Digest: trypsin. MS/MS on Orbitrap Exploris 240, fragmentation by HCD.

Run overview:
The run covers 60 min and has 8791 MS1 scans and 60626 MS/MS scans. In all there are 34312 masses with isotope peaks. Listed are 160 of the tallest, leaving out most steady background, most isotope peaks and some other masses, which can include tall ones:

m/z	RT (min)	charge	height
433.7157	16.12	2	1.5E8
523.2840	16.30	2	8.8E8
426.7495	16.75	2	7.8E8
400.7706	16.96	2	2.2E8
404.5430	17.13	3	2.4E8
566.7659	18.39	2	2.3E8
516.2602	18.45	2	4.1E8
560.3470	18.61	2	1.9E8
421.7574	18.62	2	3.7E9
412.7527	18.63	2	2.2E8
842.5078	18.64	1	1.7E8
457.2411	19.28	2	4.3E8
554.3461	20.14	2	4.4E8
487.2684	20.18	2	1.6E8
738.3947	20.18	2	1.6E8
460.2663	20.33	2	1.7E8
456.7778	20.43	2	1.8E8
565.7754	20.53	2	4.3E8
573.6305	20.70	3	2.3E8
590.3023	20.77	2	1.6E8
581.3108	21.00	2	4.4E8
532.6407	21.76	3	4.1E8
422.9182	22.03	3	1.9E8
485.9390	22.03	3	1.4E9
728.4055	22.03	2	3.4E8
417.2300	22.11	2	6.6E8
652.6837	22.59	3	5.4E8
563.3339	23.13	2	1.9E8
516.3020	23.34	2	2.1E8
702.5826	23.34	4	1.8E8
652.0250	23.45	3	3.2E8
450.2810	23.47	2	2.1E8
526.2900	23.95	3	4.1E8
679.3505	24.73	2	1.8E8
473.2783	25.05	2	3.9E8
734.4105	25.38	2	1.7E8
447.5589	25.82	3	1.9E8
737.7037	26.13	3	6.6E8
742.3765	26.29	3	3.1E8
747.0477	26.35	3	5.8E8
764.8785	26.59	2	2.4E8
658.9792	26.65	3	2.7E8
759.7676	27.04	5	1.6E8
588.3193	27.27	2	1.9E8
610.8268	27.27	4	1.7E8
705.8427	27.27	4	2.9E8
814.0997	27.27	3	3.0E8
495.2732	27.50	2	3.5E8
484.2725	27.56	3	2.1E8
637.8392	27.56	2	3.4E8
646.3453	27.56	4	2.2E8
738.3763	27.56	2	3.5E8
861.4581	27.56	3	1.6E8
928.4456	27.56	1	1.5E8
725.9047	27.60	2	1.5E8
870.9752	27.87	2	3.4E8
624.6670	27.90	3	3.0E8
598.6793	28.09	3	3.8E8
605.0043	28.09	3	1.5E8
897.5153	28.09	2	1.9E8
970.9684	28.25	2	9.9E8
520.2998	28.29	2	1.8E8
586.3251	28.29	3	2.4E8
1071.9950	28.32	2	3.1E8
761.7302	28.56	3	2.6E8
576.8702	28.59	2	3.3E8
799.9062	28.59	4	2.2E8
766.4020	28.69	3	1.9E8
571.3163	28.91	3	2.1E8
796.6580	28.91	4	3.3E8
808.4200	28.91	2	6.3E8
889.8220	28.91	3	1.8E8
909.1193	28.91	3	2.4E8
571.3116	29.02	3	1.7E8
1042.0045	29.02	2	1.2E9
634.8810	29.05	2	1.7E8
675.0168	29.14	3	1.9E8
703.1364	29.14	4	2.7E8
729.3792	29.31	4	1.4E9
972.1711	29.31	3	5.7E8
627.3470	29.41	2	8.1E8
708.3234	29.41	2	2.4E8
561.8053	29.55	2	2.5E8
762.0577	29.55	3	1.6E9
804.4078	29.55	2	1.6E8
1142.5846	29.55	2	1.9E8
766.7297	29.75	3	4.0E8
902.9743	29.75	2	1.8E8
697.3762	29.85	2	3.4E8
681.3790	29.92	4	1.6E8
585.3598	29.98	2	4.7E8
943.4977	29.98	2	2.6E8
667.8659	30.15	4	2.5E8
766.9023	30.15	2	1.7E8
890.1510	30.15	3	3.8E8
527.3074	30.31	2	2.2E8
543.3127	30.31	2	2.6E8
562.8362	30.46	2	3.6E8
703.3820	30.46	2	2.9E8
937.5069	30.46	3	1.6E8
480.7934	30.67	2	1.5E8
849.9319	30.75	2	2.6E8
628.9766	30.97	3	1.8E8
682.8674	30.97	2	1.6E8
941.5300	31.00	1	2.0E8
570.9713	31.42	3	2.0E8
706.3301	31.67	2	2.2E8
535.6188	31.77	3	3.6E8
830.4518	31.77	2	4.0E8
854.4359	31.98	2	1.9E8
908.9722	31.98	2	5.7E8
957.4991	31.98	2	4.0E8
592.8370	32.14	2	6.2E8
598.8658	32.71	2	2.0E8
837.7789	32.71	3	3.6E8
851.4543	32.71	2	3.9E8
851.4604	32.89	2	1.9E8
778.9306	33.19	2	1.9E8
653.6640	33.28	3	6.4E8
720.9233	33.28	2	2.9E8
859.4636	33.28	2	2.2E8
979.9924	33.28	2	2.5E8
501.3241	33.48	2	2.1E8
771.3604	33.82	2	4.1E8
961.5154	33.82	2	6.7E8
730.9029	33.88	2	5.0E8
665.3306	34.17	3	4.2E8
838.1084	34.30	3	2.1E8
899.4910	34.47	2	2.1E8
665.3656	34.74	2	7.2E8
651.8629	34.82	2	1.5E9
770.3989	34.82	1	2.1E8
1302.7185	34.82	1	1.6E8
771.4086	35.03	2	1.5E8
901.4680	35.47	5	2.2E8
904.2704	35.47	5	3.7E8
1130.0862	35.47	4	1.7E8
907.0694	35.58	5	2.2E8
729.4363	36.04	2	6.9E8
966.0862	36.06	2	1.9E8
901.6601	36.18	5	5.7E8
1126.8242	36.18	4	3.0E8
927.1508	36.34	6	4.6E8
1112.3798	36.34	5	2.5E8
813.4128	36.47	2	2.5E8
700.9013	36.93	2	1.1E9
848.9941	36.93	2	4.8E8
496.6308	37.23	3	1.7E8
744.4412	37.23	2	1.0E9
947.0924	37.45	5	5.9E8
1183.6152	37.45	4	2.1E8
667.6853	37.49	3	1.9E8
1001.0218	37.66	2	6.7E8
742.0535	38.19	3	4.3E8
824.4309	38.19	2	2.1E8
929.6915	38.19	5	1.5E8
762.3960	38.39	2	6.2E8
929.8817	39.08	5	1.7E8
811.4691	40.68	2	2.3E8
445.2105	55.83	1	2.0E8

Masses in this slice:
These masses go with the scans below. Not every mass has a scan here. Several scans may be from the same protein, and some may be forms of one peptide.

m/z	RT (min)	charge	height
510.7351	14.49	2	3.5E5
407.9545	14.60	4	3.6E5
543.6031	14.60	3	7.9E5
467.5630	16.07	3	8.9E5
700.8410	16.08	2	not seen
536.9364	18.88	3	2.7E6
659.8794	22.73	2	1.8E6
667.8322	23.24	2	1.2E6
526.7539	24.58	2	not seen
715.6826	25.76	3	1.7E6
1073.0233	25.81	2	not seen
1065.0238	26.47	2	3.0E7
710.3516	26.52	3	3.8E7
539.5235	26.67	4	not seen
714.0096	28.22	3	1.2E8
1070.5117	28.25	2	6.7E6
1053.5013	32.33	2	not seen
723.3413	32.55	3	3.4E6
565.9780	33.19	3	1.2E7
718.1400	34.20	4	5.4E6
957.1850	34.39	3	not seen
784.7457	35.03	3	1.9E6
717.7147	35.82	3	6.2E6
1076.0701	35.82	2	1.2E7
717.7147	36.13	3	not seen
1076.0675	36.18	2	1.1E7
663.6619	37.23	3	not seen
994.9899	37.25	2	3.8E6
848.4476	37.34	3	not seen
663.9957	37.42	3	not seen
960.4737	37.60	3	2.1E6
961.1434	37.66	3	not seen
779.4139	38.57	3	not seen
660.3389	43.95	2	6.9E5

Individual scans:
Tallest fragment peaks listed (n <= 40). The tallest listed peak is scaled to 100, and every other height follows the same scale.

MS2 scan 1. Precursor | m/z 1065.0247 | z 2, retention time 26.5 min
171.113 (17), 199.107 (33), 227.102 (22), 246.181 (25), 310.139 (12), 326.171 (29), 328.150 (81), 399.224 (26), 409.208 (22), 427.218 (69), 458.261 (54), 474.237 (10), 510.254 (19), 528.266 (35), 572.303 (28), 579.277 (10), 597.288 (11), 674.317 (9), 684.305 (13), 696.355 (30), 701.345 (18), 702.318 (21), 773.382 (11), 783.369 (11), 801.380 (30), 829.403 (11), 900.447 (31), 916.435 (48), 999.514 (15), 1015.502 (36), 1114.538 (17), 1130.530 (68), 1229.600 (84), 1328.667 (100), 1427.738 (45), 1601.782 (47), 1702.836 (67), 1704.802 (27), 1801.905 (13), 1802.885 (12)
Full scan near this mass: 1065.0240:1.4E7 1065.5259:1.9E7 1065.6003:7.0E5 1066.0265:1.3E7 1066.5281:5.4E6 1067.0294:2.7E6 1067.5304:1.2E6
Labelled peaks:
y2 +VK	246.181
y4 +PD	458.261
y5 +N	572.303
y6 +E	701.345
y7 +Q	829.403
y8 +S	916.435
y9 +V	1015.502
y10 +D	1130.530
y11 +V	1229.600
y12 +V	1328.667
y13 +V	1427.738
y14 +C[Propionamide]	1601.782
y15 +T	1702.836
y16 +V	1801.905
b2 +TP	199.107
b3 +E	328.150
b4 +V	427.218
b5 +T	528.266
b6 +C[Propionamide]	702.318
b7 +V	801.380
b8 +V	900.447
b9 +V	999.514
b10 +D	1114.538
b3-H2O	310.139
b4-H2O	409.208
b5-H2O	510.254
b6-H2O	684.305
b7-H2O	783.369
a2	171.113
a4	399.224
a6	674.317
a7	773.382
int. PE	227.102
int. PEV	326.171
int. VTC[Propionamide]V	474.237
Interpretation: TPEVTC[Propionamide]VVVDVSQENPDVK (99%)

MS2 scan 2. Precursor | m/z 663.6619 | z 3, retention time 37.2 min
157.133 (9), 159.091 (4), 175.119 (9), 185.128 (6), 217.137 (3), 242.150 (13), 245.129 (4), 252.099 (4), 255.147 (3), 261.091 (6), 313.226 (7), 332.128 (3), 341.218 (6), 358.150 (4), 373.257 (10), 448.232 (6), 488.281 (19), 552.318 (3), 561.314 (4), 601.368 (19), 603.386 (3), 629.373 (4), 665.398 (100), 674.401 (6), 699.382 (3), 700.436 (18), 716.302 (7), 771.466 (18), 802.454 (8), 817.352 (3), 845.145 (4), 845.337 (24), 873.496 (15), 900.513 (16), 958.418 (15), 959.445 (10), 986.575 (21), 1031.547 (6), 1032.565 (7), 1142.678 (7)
Labelled peaks:
y1 +R	175.119
y3 +VV	373.257
y4 +D	488.281
y5 +L	601.368
y6 +V	700.436
y7 +A	771.466
y8 +E	900.513
y9 +M	1031.547
b3 +GHY	358.150
b7	716.302
b8 +E	845.337
b9 +L	958.418
int. MEA	332.128
Interpretation: GHYTEGAELMEAVLDVVR (99%)
Apparently also in the isolation window: ALGVLAQLIWSR (2+), giving b2 185.128, b3 242.150, b4 341.218, y3 448.232, y4 561.314, y5 674.401, y6 802.454, y7 873.496, y8 986.575

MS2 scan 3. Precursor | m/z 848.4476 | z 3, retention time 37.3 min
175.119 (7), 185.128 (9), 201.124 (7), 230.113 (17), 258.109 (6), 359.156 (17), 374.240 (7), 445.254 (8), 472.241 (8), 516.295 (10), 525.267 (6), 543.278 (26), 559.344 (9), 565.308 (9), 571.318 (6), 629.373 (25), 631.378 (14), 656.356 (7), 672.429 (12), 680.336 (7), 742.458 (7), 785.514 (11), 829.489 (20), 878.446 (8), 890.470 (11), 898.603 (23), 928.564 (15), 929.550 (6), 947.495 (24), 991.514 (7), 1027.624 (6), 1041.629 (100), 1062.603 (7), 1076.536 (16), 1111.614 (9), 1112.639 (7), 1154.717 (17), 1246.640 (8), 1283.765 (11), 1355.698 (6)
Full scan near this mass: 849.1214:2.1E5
Labelled peaks:
y1 +R	175.119
y5	565.308
y6 +D	680.336
y8 +PI	890.470
y9 +G	947.495
y10 +E	1076.536
y12 +GI	1246.640
b10	1111.614
Interpretation: PGYPKLIQDVWGIEGPIDAAFTR (90%)
Source protein: Vitronectin (Vtn, P29788)

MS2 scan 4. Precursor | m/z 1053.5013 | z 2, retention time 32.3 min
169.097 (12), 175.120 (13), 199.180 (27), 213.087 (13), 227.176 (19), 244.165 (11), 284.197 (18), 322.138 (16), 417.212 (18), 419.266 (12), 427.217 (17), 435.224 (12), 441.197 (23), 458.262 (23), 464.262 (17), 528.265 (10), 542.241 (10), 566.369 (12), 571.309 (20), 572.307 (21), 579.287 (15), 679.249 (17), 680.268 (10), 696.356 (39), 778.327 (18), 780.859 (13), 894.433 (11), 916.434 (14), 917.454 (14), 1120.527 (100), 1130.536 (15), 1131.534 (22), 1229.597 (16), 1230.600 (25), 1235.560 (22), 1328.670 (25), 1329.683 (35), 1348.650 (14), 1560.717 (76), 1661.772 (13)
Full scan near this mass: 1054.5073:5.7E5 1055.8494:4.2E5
Relative to scan 1, this peptide measures about 23.05 Da lighter. The peaks in common include that scan's b4, b5, y4, y5, y8, y10, y11 and y12. Shifted by that mass: that scan's b7 to 778.327.
Labelled peaks:
y4	458.262
y5 +N	572.307
y8 +SQE	916.434
y10 +DV	1130.536
y11 +V	1229.597
y12 +V	1328.670
b4	427.217
b5 +T	528.265
b6 +C[Trioxidation]	679.249
b7 +V	778.327
y14-H2O	1560.717
y14-H2O++	780.859
y15-H2O	1661.772
y10 isotope	1131.534
y12 isotope	1329.683
Interpretation: TPEVTC[Trioxidation]VVVDVSQENPDVK (90%)

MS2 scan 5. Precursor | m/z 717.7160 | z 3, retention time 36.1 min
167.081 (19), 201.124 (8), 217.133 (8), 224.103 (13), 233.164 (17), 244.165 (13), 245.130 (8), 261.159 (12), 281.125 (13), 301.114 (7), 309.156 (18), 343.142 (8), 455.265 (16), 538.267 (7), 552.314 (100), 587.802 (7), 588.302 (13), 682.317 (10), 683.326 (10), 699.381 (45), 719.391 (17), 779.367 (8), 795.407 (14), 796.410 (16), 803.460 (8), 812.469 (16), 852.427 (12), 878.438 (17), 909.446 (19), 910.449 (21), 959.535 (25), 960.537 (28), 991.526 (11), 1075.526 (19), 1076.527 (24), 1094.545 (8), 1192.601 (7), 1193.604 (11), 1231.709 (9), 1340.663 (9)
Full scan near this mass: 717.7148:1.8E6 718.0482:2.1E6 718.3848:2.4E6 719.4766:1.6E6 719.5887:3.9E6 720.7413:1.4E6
Labelled peaks:
y2 +PK	244.165
y4 +PN	455.265
y5 +P	552.314
y6 +F	699.381
y7 +I	812.469
y8 +F	959.535
b3 +C[Propionamide]PA	343.142
b6 +PEL	682.317
b7 +L	795.407
b8 +G	852.427
b9 +G	909.446
b12 +PSV	1192.601
b11-H2O	1075.526
int. FP-CO	217.133
int. FI-CO	233.164
int. FP	245.130
int. FI	261.159
int. PPN	309.156
b9 isotope	910.449
y8 isotope	960.537
b11-H2O isotope	1076.527
Interpretation: C[Propionamide]PAPELLGGPSVFIFPPNPK (99%)

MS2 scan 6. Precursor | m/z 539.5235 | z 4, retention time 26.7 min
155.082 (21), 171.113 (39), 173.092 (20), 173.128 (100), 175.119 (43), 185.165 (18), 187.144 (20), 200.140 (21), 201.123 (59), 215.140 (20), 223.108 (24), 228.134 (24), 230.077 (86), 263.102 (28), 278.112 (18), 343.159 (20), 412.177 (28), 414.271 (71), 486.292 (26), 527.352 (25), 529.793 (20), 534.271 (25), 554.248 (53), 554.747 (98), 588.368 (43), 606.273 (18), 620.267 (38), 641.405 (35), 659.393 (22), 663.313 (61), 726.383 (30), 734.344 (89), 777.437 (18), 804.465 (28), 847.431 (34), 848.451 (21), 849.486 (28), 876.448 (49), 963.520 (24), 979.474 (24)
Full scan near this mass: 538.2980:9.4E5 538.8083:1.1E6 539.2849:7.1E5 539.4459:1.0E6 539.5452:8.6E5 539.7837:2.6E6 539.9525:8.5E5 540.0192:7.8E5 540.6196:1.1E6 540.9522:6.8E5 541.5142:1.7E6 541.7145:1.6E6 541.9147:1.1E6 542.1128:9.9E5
Labelled peaks:
y4	414.271
y5 +L	527.352
y6 +N	641.405
y7 +Y	804.465
b7++	412.177
b10++ +ING	554.248
Interpretation: NSHEFHAINGMIYNLPGLK (90%)
Apparently also in the isolation window: DNLAEDIMR (2+), giving y1 175.119, b2 230.077, b3 343.159, y4 534.271, y5 663.313, y6 734.344, y7 847.431

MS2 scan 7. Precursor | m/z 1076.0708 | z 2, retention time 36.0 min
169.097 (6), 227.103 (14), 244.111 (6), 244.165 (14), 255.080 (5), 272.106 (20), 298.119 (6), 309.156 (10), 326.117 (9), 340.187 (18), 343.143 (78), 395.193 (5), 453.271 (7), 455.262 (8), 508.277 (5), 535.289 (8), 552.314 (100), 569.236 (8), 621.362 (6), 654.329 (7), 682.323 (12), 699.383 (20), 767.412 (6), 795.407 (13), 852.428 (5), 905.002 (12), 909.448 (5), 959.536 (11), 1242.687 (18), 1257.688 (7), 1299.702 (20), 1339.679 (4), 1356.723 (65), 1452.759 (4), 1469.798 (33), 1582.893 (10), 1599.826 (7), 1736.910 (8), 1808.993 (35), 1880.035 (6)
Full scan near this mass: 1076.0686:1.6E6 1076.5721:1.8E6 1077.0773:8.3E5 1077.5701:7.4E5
The same neutral mass as scan 5, in a different charge state and at about the same time. Recurring here: scan 5's b7, b8, b9, y2, y4, y5, y6 and y8.
Labelled peaks:
y2 +PK	244.165
y4 +PN	455.262
y5 +P	552.314
y6 +F	699.383
y8 +FI	959.536
y11 +PSV	1242.687
y12 +G	1299.702
y13 +G	1356.723
y15 +LL	1582.893
y17 +PE	1808.993
y17++	905.002
y18 +A	1880.035
b2 +C[Propionamide]P	272.106
b3 +A	343.143
b5 +PE	569.236
b6 +L	682.323
b7 +L	795.407
b8 +G	852.428
b9 +G	909.448
b13	1339.679
b14 +I	1452.759
b15 +F	1599.826
y5-NH3	535.289
a2	244.111
a6	654.329
a7	767.412
int. PA	169.097
int. PE	227.103
int. PPN	309.156
int. PEL	340.187
int. PAPE	395.193
int. PELL	453.271
int. PAPEL	508.277
int. PAPELL	621.362
Interpretation: C[Propionamide]PAPELLGGPSVFIFPPNPK (99%)

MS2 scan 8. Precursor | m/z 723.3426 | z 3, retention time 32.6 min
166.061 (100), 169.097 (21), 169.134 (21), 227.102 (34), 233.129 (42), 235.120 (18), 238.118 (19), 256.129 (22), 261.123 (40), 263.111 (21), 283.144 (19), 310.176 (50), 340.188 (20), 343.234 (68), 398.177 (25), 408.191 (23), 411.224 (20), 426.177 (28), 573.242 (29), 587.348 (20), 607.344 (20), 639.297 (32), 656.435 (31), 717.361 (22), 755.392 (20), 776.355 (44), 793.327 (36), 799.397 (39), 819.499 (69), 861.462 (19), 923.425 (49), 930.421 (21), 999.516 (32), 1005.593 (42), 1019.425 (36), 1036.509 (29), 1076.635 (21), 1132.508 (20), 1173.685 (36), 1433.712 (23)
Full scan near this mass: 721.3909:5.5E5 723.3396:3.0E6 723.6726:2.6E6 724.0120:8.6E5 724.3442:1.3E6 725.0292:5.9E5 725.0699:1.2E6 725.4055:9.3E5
Labelled peaks:
y2 +YK	310.176
y5 +AEE	639.297
y6 +H	776.355
y7 +F	923.425
y8 +L	1036.509
b1 +[Formyl]-H	166.061
b2 +P	263.111
b3 +Y	426.177
b4 +F	573.242
b6 +YG	793.327
b8 +PE	1019.425
b9 +L	1132.508
a2	235.120
int. PE	227.102
int. PY-CO	233.129
int. PY	261.123
int. PEL	340.188
int. PYF	408.191
Interpretation: [Formyl]-HPYFYGPELLFHAEEYK (80%)

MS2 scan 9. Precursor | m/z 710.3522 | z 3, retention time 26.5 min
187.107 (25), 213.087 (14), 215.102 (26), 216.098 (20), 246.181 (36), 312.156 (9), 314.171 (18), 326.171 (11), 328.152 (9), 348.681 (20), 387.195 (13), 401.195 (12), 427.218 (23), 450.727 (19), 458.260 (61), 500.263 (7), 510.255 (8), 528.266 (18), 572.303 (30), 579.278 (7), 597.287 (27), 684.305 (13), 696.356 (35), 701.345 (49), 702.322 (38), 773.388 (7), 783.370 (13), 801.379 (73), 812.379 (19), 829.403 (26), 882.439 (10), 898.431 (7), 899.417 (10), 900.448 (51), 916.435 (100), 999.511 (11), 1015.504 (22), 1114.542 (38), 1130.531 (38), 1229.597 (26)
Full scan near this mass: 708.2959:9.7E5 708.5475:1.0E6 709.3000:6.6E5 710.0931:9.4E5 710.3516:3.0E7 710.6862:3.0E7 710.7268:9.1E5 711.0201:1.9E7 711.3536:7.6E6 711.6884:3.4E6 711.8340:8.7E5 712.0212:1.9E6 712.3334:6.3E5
The same neutral mass as scan 1, at another charge and at about the same time. Recurring here: that scan's y4, y5, y6, y7, y8, y9, y10 and y11.
Labelled peaks:
y2 +VK	246.181
y4 +PD	458.260
y5 +N	572.303
y6 +E	701.345
y7 +Q	829.403
y8 +S	916.435
y9 +V	1015.504
y10 +D	1130.531
y11 +V	1229.597
b3 +TPE	328.152
b4 +V	427.218
b5 +T	528.266
b7 +C[Propionamide]V	801.379
b8 +V	900.448
b9 +V	999.511
b10 +D	1114.542
y7-NH3	812.379
y8-H2O	898.431
y8-NH3	899.417
b5-H2O	510.255
b6-H2O	684.305
b7-H2O	783.370
b8-H2O	882.439
a7	773.388
int. VS	187.107
int. PD	213.087
int. VD	215.102
int. SQ	216.098
int. PDV	312.156
int. VVD	314.171
int. PEV	326.171
Interpretation: TPEVTC[Propionamide]VVVDVSQENPDVK (95%); or PTEVTC[Propionamide]VVVDVSQENPDVK (5%)
These differ by one swap of neighbours.

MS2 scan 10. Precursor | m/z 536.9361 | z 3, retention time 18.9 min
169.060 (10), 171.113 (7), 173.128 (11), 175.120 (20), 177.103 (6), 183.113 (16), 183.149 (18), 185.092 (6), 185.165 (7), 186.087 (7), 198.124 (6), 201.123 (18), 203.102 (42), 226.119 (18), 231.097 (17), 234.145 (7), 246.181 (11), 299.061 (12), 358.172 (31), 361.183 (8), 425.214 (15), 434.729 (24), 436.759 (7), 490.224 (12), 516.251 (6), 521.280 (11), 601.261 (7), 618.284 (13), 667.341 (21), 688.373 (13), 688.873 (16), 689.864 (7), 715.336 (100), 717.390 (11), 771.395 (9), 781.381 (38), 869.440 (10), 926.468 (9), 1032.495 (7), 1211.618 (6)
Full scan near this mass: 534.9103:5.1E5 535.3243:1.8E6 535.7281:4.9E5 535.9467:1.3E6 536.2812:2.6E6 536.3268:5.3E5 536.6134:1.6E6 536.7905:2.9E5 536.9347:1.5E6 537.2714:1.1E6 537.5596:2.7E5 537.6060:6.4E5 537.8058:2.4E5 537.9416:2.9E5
Labelled peaks:
y1 +R	175.120
y3 +AD	361.183
y4 +E	490.224
y5 +Q	618.284
y6 +P	715.336
y6++	358.172
b4	425.214
b6 +LE	667.341
b7 +N	781.381
y5-NH3	601.261
int. TV-CO	173.128
int. TV-H2O	183.113
int. PQ-CO	198.124
int. TV	201.123
int. PQ	226.119
Interpretation: HSTVLENLPQEADR (99%)

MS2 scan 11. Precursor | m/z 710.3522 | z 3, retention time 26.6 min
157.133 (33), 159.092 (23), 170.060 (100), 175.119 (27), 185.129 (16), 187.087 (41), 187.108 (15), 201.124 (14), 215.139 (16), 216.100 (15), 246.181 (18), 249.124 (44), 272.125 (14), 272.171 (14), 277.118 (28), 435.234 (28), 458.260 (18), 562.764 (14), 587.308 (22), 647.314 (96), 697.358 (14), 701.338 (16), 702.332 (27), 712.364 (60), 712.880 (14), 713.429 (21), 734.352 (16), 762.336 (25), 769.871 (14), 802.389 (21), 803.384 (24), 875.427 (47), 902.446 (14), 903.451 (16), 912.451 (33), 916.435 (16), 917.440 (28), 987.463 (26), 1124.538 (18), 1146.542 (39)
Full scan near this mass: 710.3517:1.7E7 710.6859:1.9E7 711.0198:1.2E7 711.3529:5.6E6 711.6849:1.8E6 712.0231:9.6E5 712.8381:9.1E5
The same precursor as scan 9 and at about the same time. The peaks in common include that scan's y2, y4, y6 and y8.
Labelled peaks:
y2 +VK	246.181
y4 +PD	458.260
y6 +EN	701.338
y8 +SQ	916.435
Interpretation: TPEVTC[Propionamide]VVVDVSQENPDVK (60%)

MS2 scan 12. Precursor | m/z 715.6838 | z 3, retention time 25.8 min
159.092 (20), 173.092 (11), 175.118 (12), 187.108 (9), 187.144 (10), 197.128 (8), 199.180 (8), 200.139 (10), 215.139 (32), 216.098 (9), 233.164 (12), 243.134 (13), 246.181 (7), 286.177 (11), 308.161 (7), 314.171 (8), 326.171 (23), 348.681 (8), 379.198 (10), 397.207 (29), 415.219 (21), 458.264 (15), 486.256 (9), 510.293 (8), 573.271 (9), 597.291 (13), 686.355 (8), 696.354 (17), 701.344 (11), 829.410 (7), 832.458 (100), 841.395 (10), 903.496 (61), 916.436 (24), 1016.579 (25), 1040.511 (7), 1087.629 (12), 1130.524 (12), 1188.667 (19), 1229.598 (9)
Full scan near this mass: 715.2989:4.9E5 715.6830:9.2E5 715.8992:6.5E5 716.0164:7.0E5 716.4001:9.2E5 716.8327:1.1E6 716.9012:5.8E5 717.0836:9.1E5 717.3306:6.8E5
Labelled peaks:
y2 +VK	246.181
y4 +PD	458.264
y6 +EN	701.344
y7 +Q	829.410
b8	916.436
b10 +VD	1130.524
b11 +V	1229.598
a2	187.108
Interpretation: TP[Oxidation]EVTC[Propionamide]VVVDVSQENPDVK (35%)

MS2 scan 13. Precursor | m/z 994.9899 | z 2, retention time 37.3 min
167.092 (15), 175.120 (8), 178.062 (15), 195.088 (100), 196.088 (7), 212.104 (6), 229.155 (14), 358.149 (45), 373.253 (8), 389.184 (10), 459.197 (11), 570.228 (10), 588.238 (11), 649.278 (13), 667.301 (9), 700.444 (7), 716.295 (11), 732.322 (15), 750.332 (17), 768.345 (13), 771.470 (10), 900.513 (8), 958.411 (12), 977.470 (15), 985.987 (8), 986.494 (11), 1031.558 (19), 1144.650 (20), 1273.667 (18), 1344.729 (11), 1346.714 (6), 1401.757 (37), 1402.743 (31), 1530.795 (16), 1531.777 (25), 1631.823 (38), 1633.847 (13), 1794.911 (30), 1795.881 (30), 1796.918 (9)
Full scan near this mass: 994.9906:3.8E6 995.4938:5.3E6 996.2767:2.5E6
The same neutral mass as scan 2, in a different charge state and at about the same time. The peaks in common include scan 2's b7, b9, y1, y3, y6, y7, y8 and y9.
Labelled peaks:
y1 +R	175.120
y3 +VV	373.253
y6 +VLD	700.444
y7 +A	771.470
y8 +E	900.513
y9 +M	1031.558
y10 +L	1144.650
y11 +E	1273.667
y12 +A	1344.729
y13 +G	1401.757
y14 +E	1530.795
y15 +T	1631.823
y16 +Y	1794.911
b2 +GH	195.088
b3 +Y	358.149
b4 +T	459.197
b5 +E	588.238
b7 +GA	716.295
b9 +EL	958.411
b5-H2O	570.228
a2	167.092
parent-H2O++	985.987
parent-NH3++	986.494
Interpretation: GHYTEGAELMEAVLDVVR (99%)

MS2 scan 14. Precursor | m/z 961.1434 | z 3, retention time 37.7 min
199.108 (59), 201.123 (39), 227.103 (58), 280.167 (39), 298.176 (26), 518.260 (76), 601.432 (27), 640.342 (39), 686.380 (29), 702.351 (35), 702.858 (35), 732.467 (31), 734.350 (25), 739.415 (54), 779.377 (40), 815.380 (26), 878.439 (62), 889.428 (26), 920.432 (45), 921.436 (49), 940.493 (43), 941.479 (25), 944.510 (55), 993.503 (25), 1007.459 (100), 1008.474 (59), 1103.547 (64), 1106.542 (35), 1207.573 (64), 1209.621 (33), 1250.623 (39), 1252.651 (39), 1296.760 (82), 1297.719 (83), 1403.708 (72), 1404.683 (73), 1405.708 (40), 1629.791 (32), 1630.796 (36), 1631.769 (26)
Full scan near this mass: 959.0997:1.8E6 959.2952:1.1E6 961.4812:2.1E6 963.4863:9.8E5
Labelled peaks:
y6	734.350
y7 +W	920.432
y8 +S	1007.459
y9 +V	1106.542
y10 +T	1207.573
y12 +PV	1403.708
y12++	702.351
y14 +PE	1629.791
b6	640.342
b7 +V	739.415
b9 +SN	940.493
b10 +Y	1103.547
b11 +F	1250.623
int. PVT-H2O	280.167
int. PVT	298.176
y12++ isotope	702.858
y7 isotope	921.436
y14 isotope	1630.796
Interpretation: VPVGC[Propionamide]LVSNYFPEPVTVSWNC[Propionamide]DALK via the M+2 peak (90%)

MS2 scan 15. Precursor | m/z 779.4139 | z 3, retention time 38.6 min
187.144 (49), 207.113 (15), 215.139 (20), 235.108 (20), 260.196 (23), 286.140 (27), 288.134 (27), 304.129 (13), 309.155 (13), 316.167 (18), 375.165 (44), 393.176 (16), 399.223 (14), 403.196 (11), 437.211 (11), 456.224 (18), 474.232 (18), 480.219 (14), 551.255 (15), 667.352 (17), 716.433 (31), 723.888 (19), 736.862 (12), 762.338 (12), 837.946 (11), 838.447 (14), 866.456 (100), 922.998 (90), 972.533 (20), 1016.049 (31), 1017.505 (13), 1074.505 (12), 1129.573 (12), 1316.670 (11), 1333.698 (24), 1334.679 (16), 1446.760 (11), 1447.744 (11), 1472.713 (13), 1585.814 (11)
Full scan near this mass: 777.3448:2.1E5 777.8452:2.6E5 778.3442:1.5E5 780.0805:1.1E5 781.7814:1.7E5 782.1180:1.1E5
Labelled peaks:
y2 +LK	260.196
y3++ +L	187.144
y6 +TQN	716.433
y12	1333.698
y12++	667.352
y13 +L	1446.760
y13++	723.888
y15++ +DI	837.946
y16++ +G	866.456
y17++ +L	922.998
y18++ +V	972.533
y19++ +S	1016.049
b4	393.176
y12-NH3	1316.670
b3-H2O	288.134
b4-H2O	375.165
b5-H2O	474.232
b12-H2O	1129.573
int. SF-CO	207.113
int. SF	235.108
int. LGD	286.140
int. LGDI	399.223
y15++ isotope	838.447
Interpretation: ASFSVLGDILGSAMRDTQNLLK (90%)

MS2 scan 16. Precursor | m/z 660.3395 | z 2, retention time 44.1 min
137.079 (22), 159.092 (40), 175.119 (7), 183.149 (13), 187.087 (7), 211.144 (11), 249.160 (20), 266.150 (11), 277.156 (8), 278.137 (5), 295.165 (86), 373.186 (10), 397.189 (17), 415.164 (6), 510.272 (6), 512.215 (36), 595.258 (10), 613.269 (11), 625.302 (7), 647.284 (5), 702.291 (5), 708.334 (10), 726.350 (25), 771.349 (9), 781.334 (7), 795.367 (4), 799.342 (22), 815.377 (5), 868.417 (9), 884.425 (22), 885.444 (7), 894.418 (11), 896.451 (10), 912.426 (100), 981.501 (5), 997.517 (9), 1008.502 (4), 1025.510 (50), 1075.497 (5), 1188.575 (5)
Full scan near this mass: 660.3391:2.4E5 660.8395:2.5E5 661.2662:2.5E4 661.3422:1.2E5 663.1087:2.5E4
Labelled peaks:
y2 +YL	295.165
b2 +IP	211.144
b5 +PAM	510.272
b6 +D	625.302
b7 +T	726.350
b8 +W	912.426
b9 +L	1025.510
b10 +Y	1188.575
y2-H2O	277.156
b7-H2O	708.334
b8-H2O	894.418
a2	183.149
a9	997.517
int. PPA	266.150
int. PPAM	397.189
int. PAMD	415.164
int. PPAMD	512.215
int. PPAMDT	613.269
int. PAMDTW	702.291
imm W	159.092
Interpretation: IPPAMDTWLYL (99%)

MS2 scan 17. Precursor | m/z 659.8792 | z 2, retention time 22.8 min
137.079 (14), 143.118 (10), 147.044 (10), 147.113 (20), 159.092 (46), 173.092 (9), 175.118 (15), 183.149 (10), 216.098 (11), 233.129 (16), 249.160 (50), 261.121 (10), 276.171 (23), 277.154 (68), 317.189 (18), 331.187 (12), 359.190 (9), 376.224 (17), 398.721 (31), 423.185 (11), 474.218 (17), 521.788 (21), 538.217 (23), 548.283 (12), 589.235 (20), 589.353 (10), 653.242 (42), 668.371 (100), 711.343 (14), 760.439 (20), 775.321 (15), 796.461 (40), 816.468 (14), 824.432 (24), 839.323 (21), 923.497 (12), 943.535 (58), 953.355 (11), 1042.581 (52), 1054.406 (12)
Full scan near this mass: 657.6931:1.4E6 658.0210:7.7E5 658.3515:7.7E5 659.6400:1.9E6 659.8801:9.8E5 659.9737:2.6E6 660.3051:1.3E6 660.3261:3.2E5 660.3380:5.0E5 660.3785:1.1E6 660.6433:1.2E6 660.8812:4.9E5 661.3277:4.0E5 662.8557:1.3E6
Labelled peaks:
y2 +PG	173.092
y6	668.371
y7 +K	796.461
y8 +F	943.535
b2 +YL	277.154
b3 +V	376.224
b5-H2O++	317.189
a2	249.160
Interpretation: YLVFKPLREPG (99%)

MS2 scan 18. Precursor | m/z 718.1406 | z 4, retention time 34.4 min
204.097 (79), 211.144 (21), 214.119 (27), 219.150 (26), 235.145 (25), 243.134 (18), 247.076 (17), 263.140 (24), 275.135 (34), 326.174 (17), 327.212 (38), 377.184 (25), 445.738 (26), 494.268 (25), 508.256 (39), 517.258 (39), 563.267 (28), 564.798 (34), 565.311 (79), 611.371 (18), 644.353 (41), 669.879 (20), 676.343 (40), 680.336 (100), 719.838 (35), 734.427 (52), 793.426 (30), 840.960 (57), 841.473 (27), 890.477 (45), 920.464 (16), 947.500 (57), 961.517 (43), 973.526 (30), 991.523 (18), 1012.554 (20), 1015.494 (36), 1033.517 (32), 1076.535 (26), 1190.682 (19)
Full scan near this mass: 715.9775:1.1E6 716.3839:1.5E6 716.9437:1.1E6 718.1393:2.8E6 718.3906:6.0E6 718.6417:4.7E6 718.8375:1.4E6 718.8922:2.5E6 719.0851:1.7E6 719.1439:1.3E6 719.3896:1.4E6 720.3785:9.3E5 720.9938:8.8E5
Against scan 3, the neutral mass is about 326.21 Da heavier. The peaks in common include scan 3's y5, y6, y8, y9 and y10.
Labelled peaks:
y4	494.268
y5 +A	565.311
y6 +D	680.336
y7 +I	793.426
y8 +P	890.477
y8++	445.738
y9 +G	947.500
y10 +E	1076.535
b3 +AVR	327.212
b6 +PGY	644.353
b12++	669.879
b15++ +VWG	840.960
Interpretation: AVRPGYPKLIQDVWGIEGPIDAAFTR (90%)
Source protein: Vitronectin (Vtn, P29788)

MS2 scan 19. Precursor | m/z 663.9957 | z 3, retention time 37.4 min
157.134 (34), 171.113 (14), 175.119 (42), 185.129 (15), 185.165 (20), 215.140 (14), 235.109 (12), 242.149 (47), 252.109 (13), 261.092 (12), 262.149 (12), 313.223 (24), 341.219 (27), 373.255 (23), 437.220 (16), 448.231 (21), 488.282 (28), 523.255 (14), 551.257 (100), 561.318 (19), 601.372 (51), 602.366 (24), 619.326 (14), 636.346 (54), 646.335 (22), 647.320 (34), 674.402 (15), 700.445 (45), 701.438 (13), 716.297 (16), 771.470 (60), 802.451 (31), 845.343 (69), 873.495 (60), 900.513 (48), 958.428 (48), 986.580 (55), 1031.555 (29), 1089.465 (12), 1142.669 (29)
Labelled peaks:
y1 +R	175.119
y3 +VV	373.255
y4 +D	488.282
y5 +L	601.372
y7 +AV	771.470
y8 +E	900.513
y9 +M	1031.555
b7	716.297
b8 +E	845.343
b9 +L	958.428
b10 +M	1089.465
Interpretation: GHYTEGAELMEAVLDVVR via the M+1 peak (99%)

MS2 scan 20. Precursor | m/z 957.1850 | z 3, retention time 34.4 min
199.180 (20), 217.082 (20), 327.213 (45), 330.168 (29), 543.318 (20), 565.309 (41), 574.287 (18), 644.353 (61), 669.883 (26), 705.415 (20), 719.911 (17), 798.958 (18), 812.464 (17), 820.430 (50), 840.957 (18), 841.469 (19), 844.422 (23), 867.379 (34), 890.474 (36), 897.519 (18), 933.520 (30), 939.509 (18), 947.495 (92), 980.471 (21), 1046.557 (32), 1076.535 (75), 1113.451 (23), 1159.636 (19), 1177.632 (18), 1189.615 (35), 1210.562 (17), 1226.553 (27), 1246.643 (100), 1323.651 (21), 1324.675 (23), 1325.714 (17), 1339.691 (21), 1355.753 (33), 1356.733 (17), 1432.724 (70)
Same neutral mass as scan 18, at another charge and at about the same time. Shared peaks include scan 18's b3, b6, b12++, b15++, y5, y8, y9 and y10.
Labelled peaks:
y5	565.309
y8 +PID	890.474
y9 +G	947.495
y10 +E	1076.535
y11 +I	1189.615
y12 +G	1246.643
y13 +W	1432.724
b3 +AVR	327.213
b6 +PGY	644.353
b12++	669.883
b14++ +VW	812.464
b15++ +G	840.957
b16++ +I	897.519
b25-NH3++	1339.691
Interpretation: AVRPGYPKLIQDVWGIEGPIDAAFTR (90%)
Source protein: Vitronectin (Vtn, P29788)
Apparently also in the isolation window: DSYLILETLPTEYDSR (2+), giving y7 867.379, y8 980.471, y10 1210.562, y11 1323.651

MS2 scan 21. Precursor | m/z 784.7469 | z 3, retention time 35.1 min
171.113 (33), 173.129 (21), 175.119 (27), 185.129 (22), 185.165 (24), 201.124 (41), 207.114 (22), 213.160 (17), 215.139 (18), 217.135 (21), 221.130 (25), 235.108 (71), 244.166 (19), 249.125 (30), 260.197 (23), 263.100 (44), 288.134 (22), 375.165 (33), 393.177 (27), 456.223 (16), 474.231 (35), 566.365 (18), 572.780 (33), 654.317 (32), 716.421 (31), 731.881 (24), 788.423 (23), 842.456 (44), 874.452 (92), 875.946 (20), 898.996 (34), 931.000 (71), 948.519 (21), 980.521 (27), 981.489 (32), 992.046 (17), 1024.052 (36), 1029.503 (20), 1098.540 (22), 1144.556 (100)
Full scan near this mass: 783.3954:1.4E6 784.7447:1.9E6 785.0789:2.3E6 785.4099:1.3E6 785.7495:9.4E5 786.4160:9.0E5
Against scan 15, the neutral mass is about 16.00 Da heavier. Recurring here: that scan's b4, y2 and y6. Shifted by that mass, divided by the ion's charge: that scan's y13++ to 731.881, y16++ to 874.452, y17++ to 931.000, y18++ to 980.521, y19++ to 1024.052.
Labelled peaks:
y2 +LK	260.197
y4++ +NL	244.166
y6 +TQ	716.421
y13++	731.881
y14++ +I	788.423
y16++ +GD	874.452
y17++ +L	931.000
y18++ +V	980.521
y19++ +S	1024.052
b4	393.177
y16-CH4SO++	842.456
y17-CH4SO++	898.996
y19-CH4SO++	992.046
b3-H2O	288.134
b4-H2O	375.165
b5-H2O	474.231
b19-H2O++	981.489
Interpretation: ASFSVLGDILGSAM[Oxidation]RDTQNLLK (90%)

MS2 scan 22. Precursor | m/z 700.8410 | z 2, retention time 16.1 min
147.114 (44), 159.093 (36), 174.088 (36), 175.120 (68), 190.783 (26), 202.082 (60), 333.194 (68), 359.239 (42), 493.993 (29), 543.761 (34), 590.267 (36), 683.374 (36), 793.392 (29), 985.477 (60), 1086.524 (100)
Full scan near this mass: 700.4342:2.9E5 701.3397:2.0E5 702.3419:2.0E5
Labelled peaks:
y1 +K	147.114
y2 +W	333.194
y6	683.374
y8 +C[Propionamide]Q	985.477
y9 +T	1086.524
y9++	543.761
b2 +NS	202.082
b5 +LTC[Propionamide]	590.267
a2	174.088
imm W	159.093
Interpretation: NSLTC[Propionamide]QHGGVWK (99%)

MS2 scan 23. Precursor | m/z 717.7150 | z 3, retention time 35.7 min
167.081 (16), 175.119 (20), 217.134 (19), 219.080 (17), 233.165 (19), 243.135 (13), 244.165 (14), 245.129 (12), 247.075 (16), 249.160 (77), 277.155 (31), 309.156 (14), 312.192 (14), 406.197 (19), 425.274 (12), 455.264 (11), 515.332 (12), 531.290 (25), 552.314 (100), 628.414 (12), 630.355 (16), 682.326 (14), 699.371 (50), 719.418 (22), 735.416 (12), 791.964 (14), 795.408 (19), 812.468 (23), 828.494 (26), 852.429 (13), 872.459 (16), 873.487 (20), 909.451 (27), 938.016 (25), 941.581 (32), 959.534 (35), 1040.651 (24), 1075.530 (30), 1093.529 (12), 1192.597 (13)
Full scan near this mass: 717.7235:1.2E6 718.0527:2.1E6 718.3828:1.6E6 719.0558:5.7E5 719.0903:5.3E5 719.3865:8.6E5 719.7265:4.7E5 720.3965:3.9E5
The same precursor as scan 5 and at about the same time. Recurring here: that scan's b9, b12, y2, y4, y5, y6, y7 and y8.
Labelled peaks:
y2 +PK	244.165
y4 +PN	455.264
y5 +P	552.314
y6 +F	699.371
y7 +I	812.468
y8 +F	959.534
y14++	735.416
y15++ +L	791.964
b6	682.326
b7 +L	795.408
b8 +G	852.429
b9 +G	909.451
b11 +PS	1093.529
b12 +V	1192.597
b11-H2O	1075.530
int. FP-CO	217.134
int. EL	243.135
int. FP	245.129
int. PPN	309.156
Interpretation: C[Propionamide]PAPELLGGPSVFIFPPNPK (99%)

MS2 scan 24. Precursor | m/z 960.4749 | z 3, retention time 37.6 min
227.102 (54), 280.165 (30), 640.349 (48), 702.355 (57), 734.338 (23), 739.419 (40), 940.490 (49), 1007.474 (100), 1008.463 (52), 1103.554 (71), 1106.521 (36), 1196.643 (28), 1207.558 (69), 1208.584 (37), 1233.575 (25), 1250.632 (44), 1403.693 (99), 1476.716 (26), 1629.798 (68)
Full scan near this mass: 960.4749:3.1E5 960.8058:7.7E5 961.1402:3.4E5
Labelled peaks:
y6	734.338
y8 +SW	1007.474
y9 +V	1106.521
y10 +T	1207.558
y12 +PV	1403.693
y12++	702.355
y14 +PE	1629.798
b6	640.349
b7 +V	739.419
b9 +SN	940.490
b10 +Y	1103.554
b11 +F	1250.632
b13 +PE	1476.716
b11-NH3	1233.575
int. PE	227.102
Interpretation: VPVGC[Propionamide]LVSNYFPEPVTVSWNC[Propionamide]DALK (85%)

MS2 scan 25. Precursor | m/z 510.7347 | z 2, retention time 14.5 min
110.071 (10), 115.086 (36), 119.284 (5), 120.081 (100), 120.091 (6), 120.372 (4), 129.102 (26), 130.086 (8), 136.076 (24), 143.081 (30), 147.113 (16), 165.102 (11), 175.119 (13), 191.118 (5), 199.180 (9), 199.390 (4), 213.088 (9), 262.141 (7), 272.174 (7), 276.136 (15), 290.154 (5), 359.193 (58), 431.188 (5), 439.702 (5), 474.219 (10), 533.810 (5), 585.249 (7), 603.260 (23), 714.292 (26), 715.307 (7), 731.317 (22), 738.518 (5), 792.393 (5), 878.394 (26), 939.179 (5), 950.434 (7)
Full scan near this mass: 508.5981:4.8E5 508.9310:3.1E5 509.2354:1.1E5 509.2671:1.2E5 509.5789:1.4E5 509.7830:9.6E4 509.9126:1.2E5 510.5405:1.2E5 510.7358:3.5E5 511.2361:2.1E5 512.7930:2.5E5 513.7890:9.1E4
Labelled peaks:
y1 +K	147.113
y2 +D	262.141
y3 +P	359.193
y4 +D	474.219
y5 +E	603.260
y6 +Q	731.317
y7 +F	878.394
y7++	439.702
b2 +AA	143.081
b3 +F	290.154
y1-H2O	129.102
y1-NH3	130.086
y5-H2O	585.249
y6-NH3	714.292
y7-NH3++	431.188
a2	115.086
int. DP	213.088
int. FQ	276.136
imm F	120.081
Interpretation: AAFQEDPDK (99%)

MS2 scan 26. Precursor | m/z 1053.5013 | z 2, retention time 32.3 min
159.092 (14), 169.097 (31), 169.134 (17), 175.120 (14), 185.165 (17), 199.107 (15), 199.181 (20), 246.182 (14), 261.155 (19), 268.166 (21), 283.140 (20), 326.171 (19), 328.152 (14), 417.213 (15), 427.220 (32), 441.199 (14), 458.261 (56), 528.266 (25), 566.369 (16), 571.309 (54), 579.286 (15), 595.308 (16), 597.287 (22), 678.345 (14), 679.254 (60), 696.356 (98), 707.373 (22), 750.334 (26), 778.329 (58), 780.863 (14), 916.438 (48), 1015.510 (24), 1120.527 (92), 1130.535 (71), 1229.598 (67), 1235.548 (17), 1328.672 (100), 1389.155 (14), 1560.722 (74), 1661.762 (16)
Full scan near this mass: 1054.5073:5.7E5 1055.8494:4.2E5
The same precursor as scan 4 and at about the same time. Shared peaks include scan 4's b5, b6, b7, y4, y8, y10, y11 and y12.
Labelled peaks:
y2 +VK	246.182
y4 +PD	458.261
y8	916.438
y9 +V	1015.510
y10 +D	1130.535
y11 +V	1229.598
y12 +V	1328.672
b2 +TP	199.107
b3 +E	328.152
b4 +V	427.220
b5 +T	528.266
b6 +C[Trioxidation]	679.254
b7 +V	778.329
y14-H2O	1560.722
y14-H2O++	780.863
y15-H2O	1661.762
a7	750.334
int. PEV	326.171
Interpretation: TPEVTC[Trioxidation]VVVDVSQENPDVK (90%)

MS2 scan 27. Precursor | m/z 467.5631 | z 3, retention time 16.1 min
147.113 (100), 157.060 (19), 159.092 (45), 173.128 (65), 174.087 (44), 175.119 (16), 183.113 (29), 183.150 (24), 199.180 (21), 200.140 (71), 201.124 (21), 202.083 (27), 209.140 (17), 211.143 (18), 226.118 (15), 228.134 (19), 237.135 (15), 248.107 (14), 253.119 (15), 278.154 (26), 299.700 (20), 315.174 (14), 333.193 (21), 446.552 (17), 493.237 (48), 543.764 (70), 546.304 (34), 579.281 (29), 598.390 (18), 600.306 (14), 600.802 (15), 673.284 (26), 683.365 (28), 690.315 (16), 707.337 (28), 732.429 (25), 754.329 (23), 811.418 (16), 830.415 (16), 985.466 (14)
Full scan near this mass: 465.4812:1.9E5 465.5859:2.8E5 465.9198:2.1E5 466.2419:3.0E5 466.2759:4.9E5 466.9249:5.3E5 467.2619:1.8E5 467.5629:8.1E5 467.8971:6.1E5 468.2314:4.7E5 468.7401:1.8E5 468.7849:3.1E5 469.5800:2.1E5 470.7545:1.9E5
The same neutral mass as scan 22, in a different charge state and at about the same time. The peaks in common include that scan's b2, y1, y2, y6, y8 and y9++.
Labelled peaks:
y1 +K	147.113
y2 +W	333.193
y5 +GGV	546.304
y6 +H	683.365
y7 +Q	811.418
y8 +C[Propionamide]	985.466
y8++	493.237
y9++ +T	543.764
y10++ +L	600.306
b2 +NS	202.083
a2	174.087
int. SL-CO	173.128
int. SL-H2O	183.113
int. SL	201.124
imm W	159.092
Interpretation: NSLTC[Propionamide]QHGGVWK (99%)

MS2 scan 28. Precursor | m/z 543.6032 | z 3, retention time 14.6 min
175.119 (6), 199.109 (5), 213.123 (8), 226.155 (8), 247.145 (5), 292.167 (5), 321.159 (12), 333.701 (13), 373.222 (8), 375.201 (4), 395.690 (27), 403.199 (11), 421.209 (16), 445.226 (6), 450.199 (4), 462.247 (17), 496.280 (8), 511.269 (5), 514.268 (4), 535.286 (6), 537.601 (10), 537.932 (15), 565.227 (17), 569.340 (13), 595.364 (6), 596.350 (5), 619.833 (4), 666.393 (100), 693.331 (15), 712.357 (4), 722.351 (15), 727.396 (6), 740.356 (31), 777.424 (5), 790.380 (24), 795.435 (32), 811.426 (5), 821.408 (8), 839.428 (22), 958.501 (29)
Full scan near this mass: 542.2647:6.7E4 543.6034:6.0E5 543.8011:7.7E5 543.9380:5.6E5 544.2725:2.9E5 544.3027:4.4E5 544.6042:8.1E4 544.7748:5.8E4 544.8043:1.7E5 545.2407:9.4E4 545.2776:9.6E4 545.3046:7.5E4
Labelled peaks:
y2 +C[Propionamide]K	321.159
y3 +E	450.199
y4 +D	565.227
y5 +K	693.331
y6 +P	790.380
y6++	395.690
y7++ +V	445.226
y11+++	462.247
b4	514.268
b6 +PE	740.356
b7 +V	839.428
b6-H2O	722.351
b7-H2O	821.408
a6	712.357
a7	811.426
parent-H2O+++	537.601
parent-NH3+++	537.932
Interpretation: EDIRPEVPKDEC[Propionamide]K (99%)
Apparently also in the isolation window: KYEPPVPTR (2+), giving y1 175.119, b2 292.167, y3 373.222, b3 421.209, y5 569.340, y6 666.393, y7 795.435, y8 958.501

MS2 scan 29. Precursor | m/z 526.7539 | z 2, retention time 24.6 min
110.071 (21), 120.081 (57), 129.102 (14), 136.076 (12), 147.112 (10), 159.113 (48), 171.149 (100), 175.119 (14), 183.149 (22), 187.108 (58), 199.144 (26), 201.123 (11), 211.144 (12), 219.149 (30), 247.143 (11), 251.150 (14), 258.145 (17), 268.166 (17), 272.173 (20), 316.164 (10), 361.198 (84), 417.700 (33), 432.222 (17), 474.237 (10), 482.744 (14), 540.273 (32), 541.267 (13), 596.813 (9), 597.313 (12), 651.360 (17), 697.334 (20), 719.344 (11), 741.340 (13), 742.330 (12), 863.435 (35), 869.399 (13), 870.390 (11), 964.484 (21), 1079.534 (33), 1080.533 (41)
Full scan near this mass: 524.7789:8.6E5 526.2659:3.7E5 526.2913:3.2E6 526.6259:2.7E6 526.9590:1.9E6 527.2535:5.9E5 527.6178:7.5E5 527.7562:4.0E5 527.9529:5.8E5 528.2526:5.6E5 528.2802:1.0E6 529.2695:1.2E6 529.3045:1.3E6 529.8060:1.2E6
Labelled peaks:
y1 +K	147.112
y4 +NGN	432.222
b2 +SL	201.123
b3 +G	258.145
y1-H2O	129.102
y9-H2O++	474.237
imm F	120.081
Interpretation: SLGESFNGNK (90%)

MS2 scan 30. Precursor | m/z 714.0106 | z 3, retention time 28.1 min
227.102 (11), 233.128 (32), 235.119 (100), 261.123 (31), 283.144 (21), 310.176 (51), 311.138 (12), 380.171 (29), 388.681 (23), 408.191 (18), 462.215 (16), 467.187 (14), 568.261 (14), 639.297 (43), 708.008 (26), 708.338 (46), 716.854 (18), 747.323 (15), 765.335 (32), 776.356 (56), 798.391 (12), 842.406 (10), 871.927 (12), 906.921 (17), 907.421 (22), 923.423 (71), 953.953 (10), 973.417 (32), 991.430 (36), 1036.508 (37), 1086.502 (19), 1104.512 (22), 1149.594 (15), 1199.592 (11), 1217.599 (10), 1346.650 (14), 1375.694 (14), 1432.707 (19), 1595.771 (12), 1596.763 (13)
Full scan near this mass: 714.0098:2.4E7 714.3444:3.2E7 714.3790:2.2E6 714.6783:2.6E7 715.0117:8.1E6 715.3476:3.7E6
Labelled peaks:
y2 +YK	310.176
y4 +EE	568.261
y5 +A	639.297
y6 +H	776.356
y6++	388.681
y7 +F	923.423
y7++	462.215
y8 +L	1036.508
y9 +L	1149.594
y11 +PE	1375.694
y12 +G	1432.707
y12++	716.854
y13 +Y	1595.771
y13++	798.391
y14++ +F	871.927
b2 +HP	235.119
b6	765.335
b8 +PE	991.430
b9 +L	1104.512
b10 +L	1217.599
b3-H2O	380.171
b6-H2O	747.323
b8-H2O	973.417
b9-H2O	1086.502
b10-H2O	1199.592
b11-H2O	1346.650
b14-H2O++	842.406
b15-H2O++	906.921
parent-H2O+++	708.008
parent-NH3+++	708.338
int. PE	227.102
int. PY-CO	233.128
int. PY	261.123
int. YF-CO	283.144
int. YF	311.138
int. PYF	408.191
int. HAEE	467.187
b15-H2O++ isotope	907.421
y13 isotope	1596.763
Interpretation: HPYFYGPELLFHAEEYK (99%)

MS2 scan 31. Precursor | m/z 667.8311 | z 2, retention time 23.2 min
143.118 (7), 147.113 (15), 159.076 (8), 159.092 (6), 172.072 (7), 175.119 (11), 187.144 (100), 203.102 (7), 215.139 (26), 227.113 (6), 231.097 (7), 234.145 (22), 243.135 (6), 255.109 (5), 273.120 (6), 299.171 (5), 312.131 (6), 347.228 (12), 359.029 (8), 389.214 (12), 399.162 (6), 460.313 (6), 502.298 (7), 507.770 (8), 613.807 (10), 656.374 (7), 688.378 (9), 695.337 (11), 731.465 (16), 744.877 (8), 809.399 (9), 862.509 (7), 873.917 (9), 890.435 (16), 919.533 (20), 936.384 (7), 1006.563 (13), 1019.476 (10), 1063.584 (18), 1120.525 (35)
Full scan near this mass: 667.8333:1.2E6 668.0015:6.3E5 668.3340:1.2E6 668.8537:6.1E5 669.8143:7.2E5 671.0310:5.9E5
Labelled peaks:
y1 +K	147.113
y3 +NQ	389.214
y4 +L	502.298
y5 +W	688.378
y7 +SD	890.435
y8 +E	1019.476
y9 +T	1120.525
b2 +TI	215.139
a2	187.144
int. TE-CO	203.102
int. TE	231.097
imm W	159.092
Interpretation: TITESDWLNQK (99%)

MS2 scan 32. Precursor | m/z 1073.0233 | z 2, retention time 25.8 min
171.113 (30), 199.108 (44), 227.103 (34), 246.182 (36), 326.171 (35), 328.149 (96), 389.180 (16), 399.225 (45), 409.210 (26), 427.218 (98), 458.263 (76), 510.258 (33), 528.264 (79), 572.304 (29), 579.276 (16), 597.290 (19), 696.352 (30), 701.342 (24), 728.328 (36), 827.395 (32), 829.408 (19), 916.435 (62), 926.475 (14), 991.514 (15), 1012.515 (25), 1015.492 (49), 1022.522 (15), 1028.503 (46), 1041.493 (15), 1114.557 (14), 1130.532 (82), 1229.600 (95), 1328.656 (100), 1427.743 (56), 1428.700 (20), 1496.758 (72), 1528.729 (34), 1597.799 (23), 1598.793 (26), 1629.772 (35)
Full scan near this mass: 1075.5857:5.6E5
Labelled peaks: none made
Interpretation: no confident match

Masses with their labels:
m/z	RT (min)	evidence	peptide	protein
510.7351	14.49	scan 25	AAFQEDPDK	-
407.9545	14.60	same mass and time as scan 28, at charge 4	EDIRPEVPKDEC[Propionamide]K	-
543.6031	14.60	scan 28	EDIRPEVPKDEC[Propionamide]K	-
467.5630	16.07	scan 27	NSLTC[Propionamide]QHGGVWK	-
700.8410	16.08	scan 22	NSLTC[Propionamide]QHGGVWK	-
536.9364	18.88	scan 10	HSTVLENLPQEADR	-
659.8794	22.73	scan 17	YLVFKPLREPG	-
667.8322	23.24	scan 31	TITESDWLNQK	-
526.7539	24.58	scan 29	SLGESFNGNK	-
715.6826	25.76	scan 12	TP[Oxidation]EVTC[Propionamide]VVVDVSQENPDVK (only a guess)	-
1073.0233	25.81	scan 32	unassigned	-
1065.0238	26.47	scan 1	TPEVTC[Propionamide]VVVDVSQENPDVK	-
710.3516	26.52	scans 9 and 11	TPEVTC[Propionamide]VVVDVSQENPDVK	-
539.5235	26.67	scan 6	NSHEFHAINGMIYNLPGLK	-
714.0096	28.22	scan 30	HPYFYGPELLFHAEEYK	-
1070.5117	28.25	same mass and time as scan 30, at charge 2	HPYFYGPELLFHAEEYK	-
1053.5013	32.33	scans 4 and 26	TPEVTC[Trioxidation]VVVDVSQENPDVK	-
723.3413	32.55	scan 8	[Formyl]-HPYFYGPELLFHAEEYK (uncertain)	-
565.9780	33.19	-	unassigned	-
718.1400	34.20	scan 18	AVRPGYPKLIQDVWGIEGPIDAAFTR	Vtn
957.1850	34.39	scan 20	AVRPGYPKLIQDVWGIEGPIDAAFTR	Vtn
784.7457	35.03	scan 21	ASFSVLGDILGSAM[Oxidation]RDTQNLLK	-
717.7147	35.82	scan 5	C[Propionamide]PAPELLGGPSVFIFPPNPK	-
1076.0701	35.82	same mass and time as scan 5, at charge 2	C[Propionamide]PAPELLGGPSVFIFPPNPK	-
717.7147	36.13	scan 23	C[Propionamide]PAPELLGGPSVFIFPPNPK	-
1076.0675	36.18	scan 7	C[Propionamide]PAPELLGGPSVFIFPPNPK	-
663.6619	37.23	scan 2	GHYTEGAELMEAVLDVVR	-
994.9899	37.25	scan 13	GHYTEGAELMEAVLDVVR	-
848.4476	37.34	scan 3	PGYPKLIQDVWGIEGPIDAAFTR	Vtn
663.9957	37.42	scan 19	GHYTEGAELMEAVLDVVR via the M+1 peak	-
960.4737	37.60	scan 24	VPVGC[Propionamide]LVSNYFPEPVTVSWNC[Propionamide]DALK	-
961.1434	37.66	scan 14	VPVGC[Propionamide]LVSNYFPEPVTVSWNC[Propionamide]DALK via the M+2 peak	-
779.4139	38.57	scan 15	ASFSVLGDILGSAMRDTQNLLK	-
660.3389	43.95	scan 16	IPPAMDTWLYL	-

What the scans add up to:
- Scans 3, 18 and 20: 2 peptides of Vitronectin (Vtn, P29788). These scans cover residues 186-211 of its 478 residues.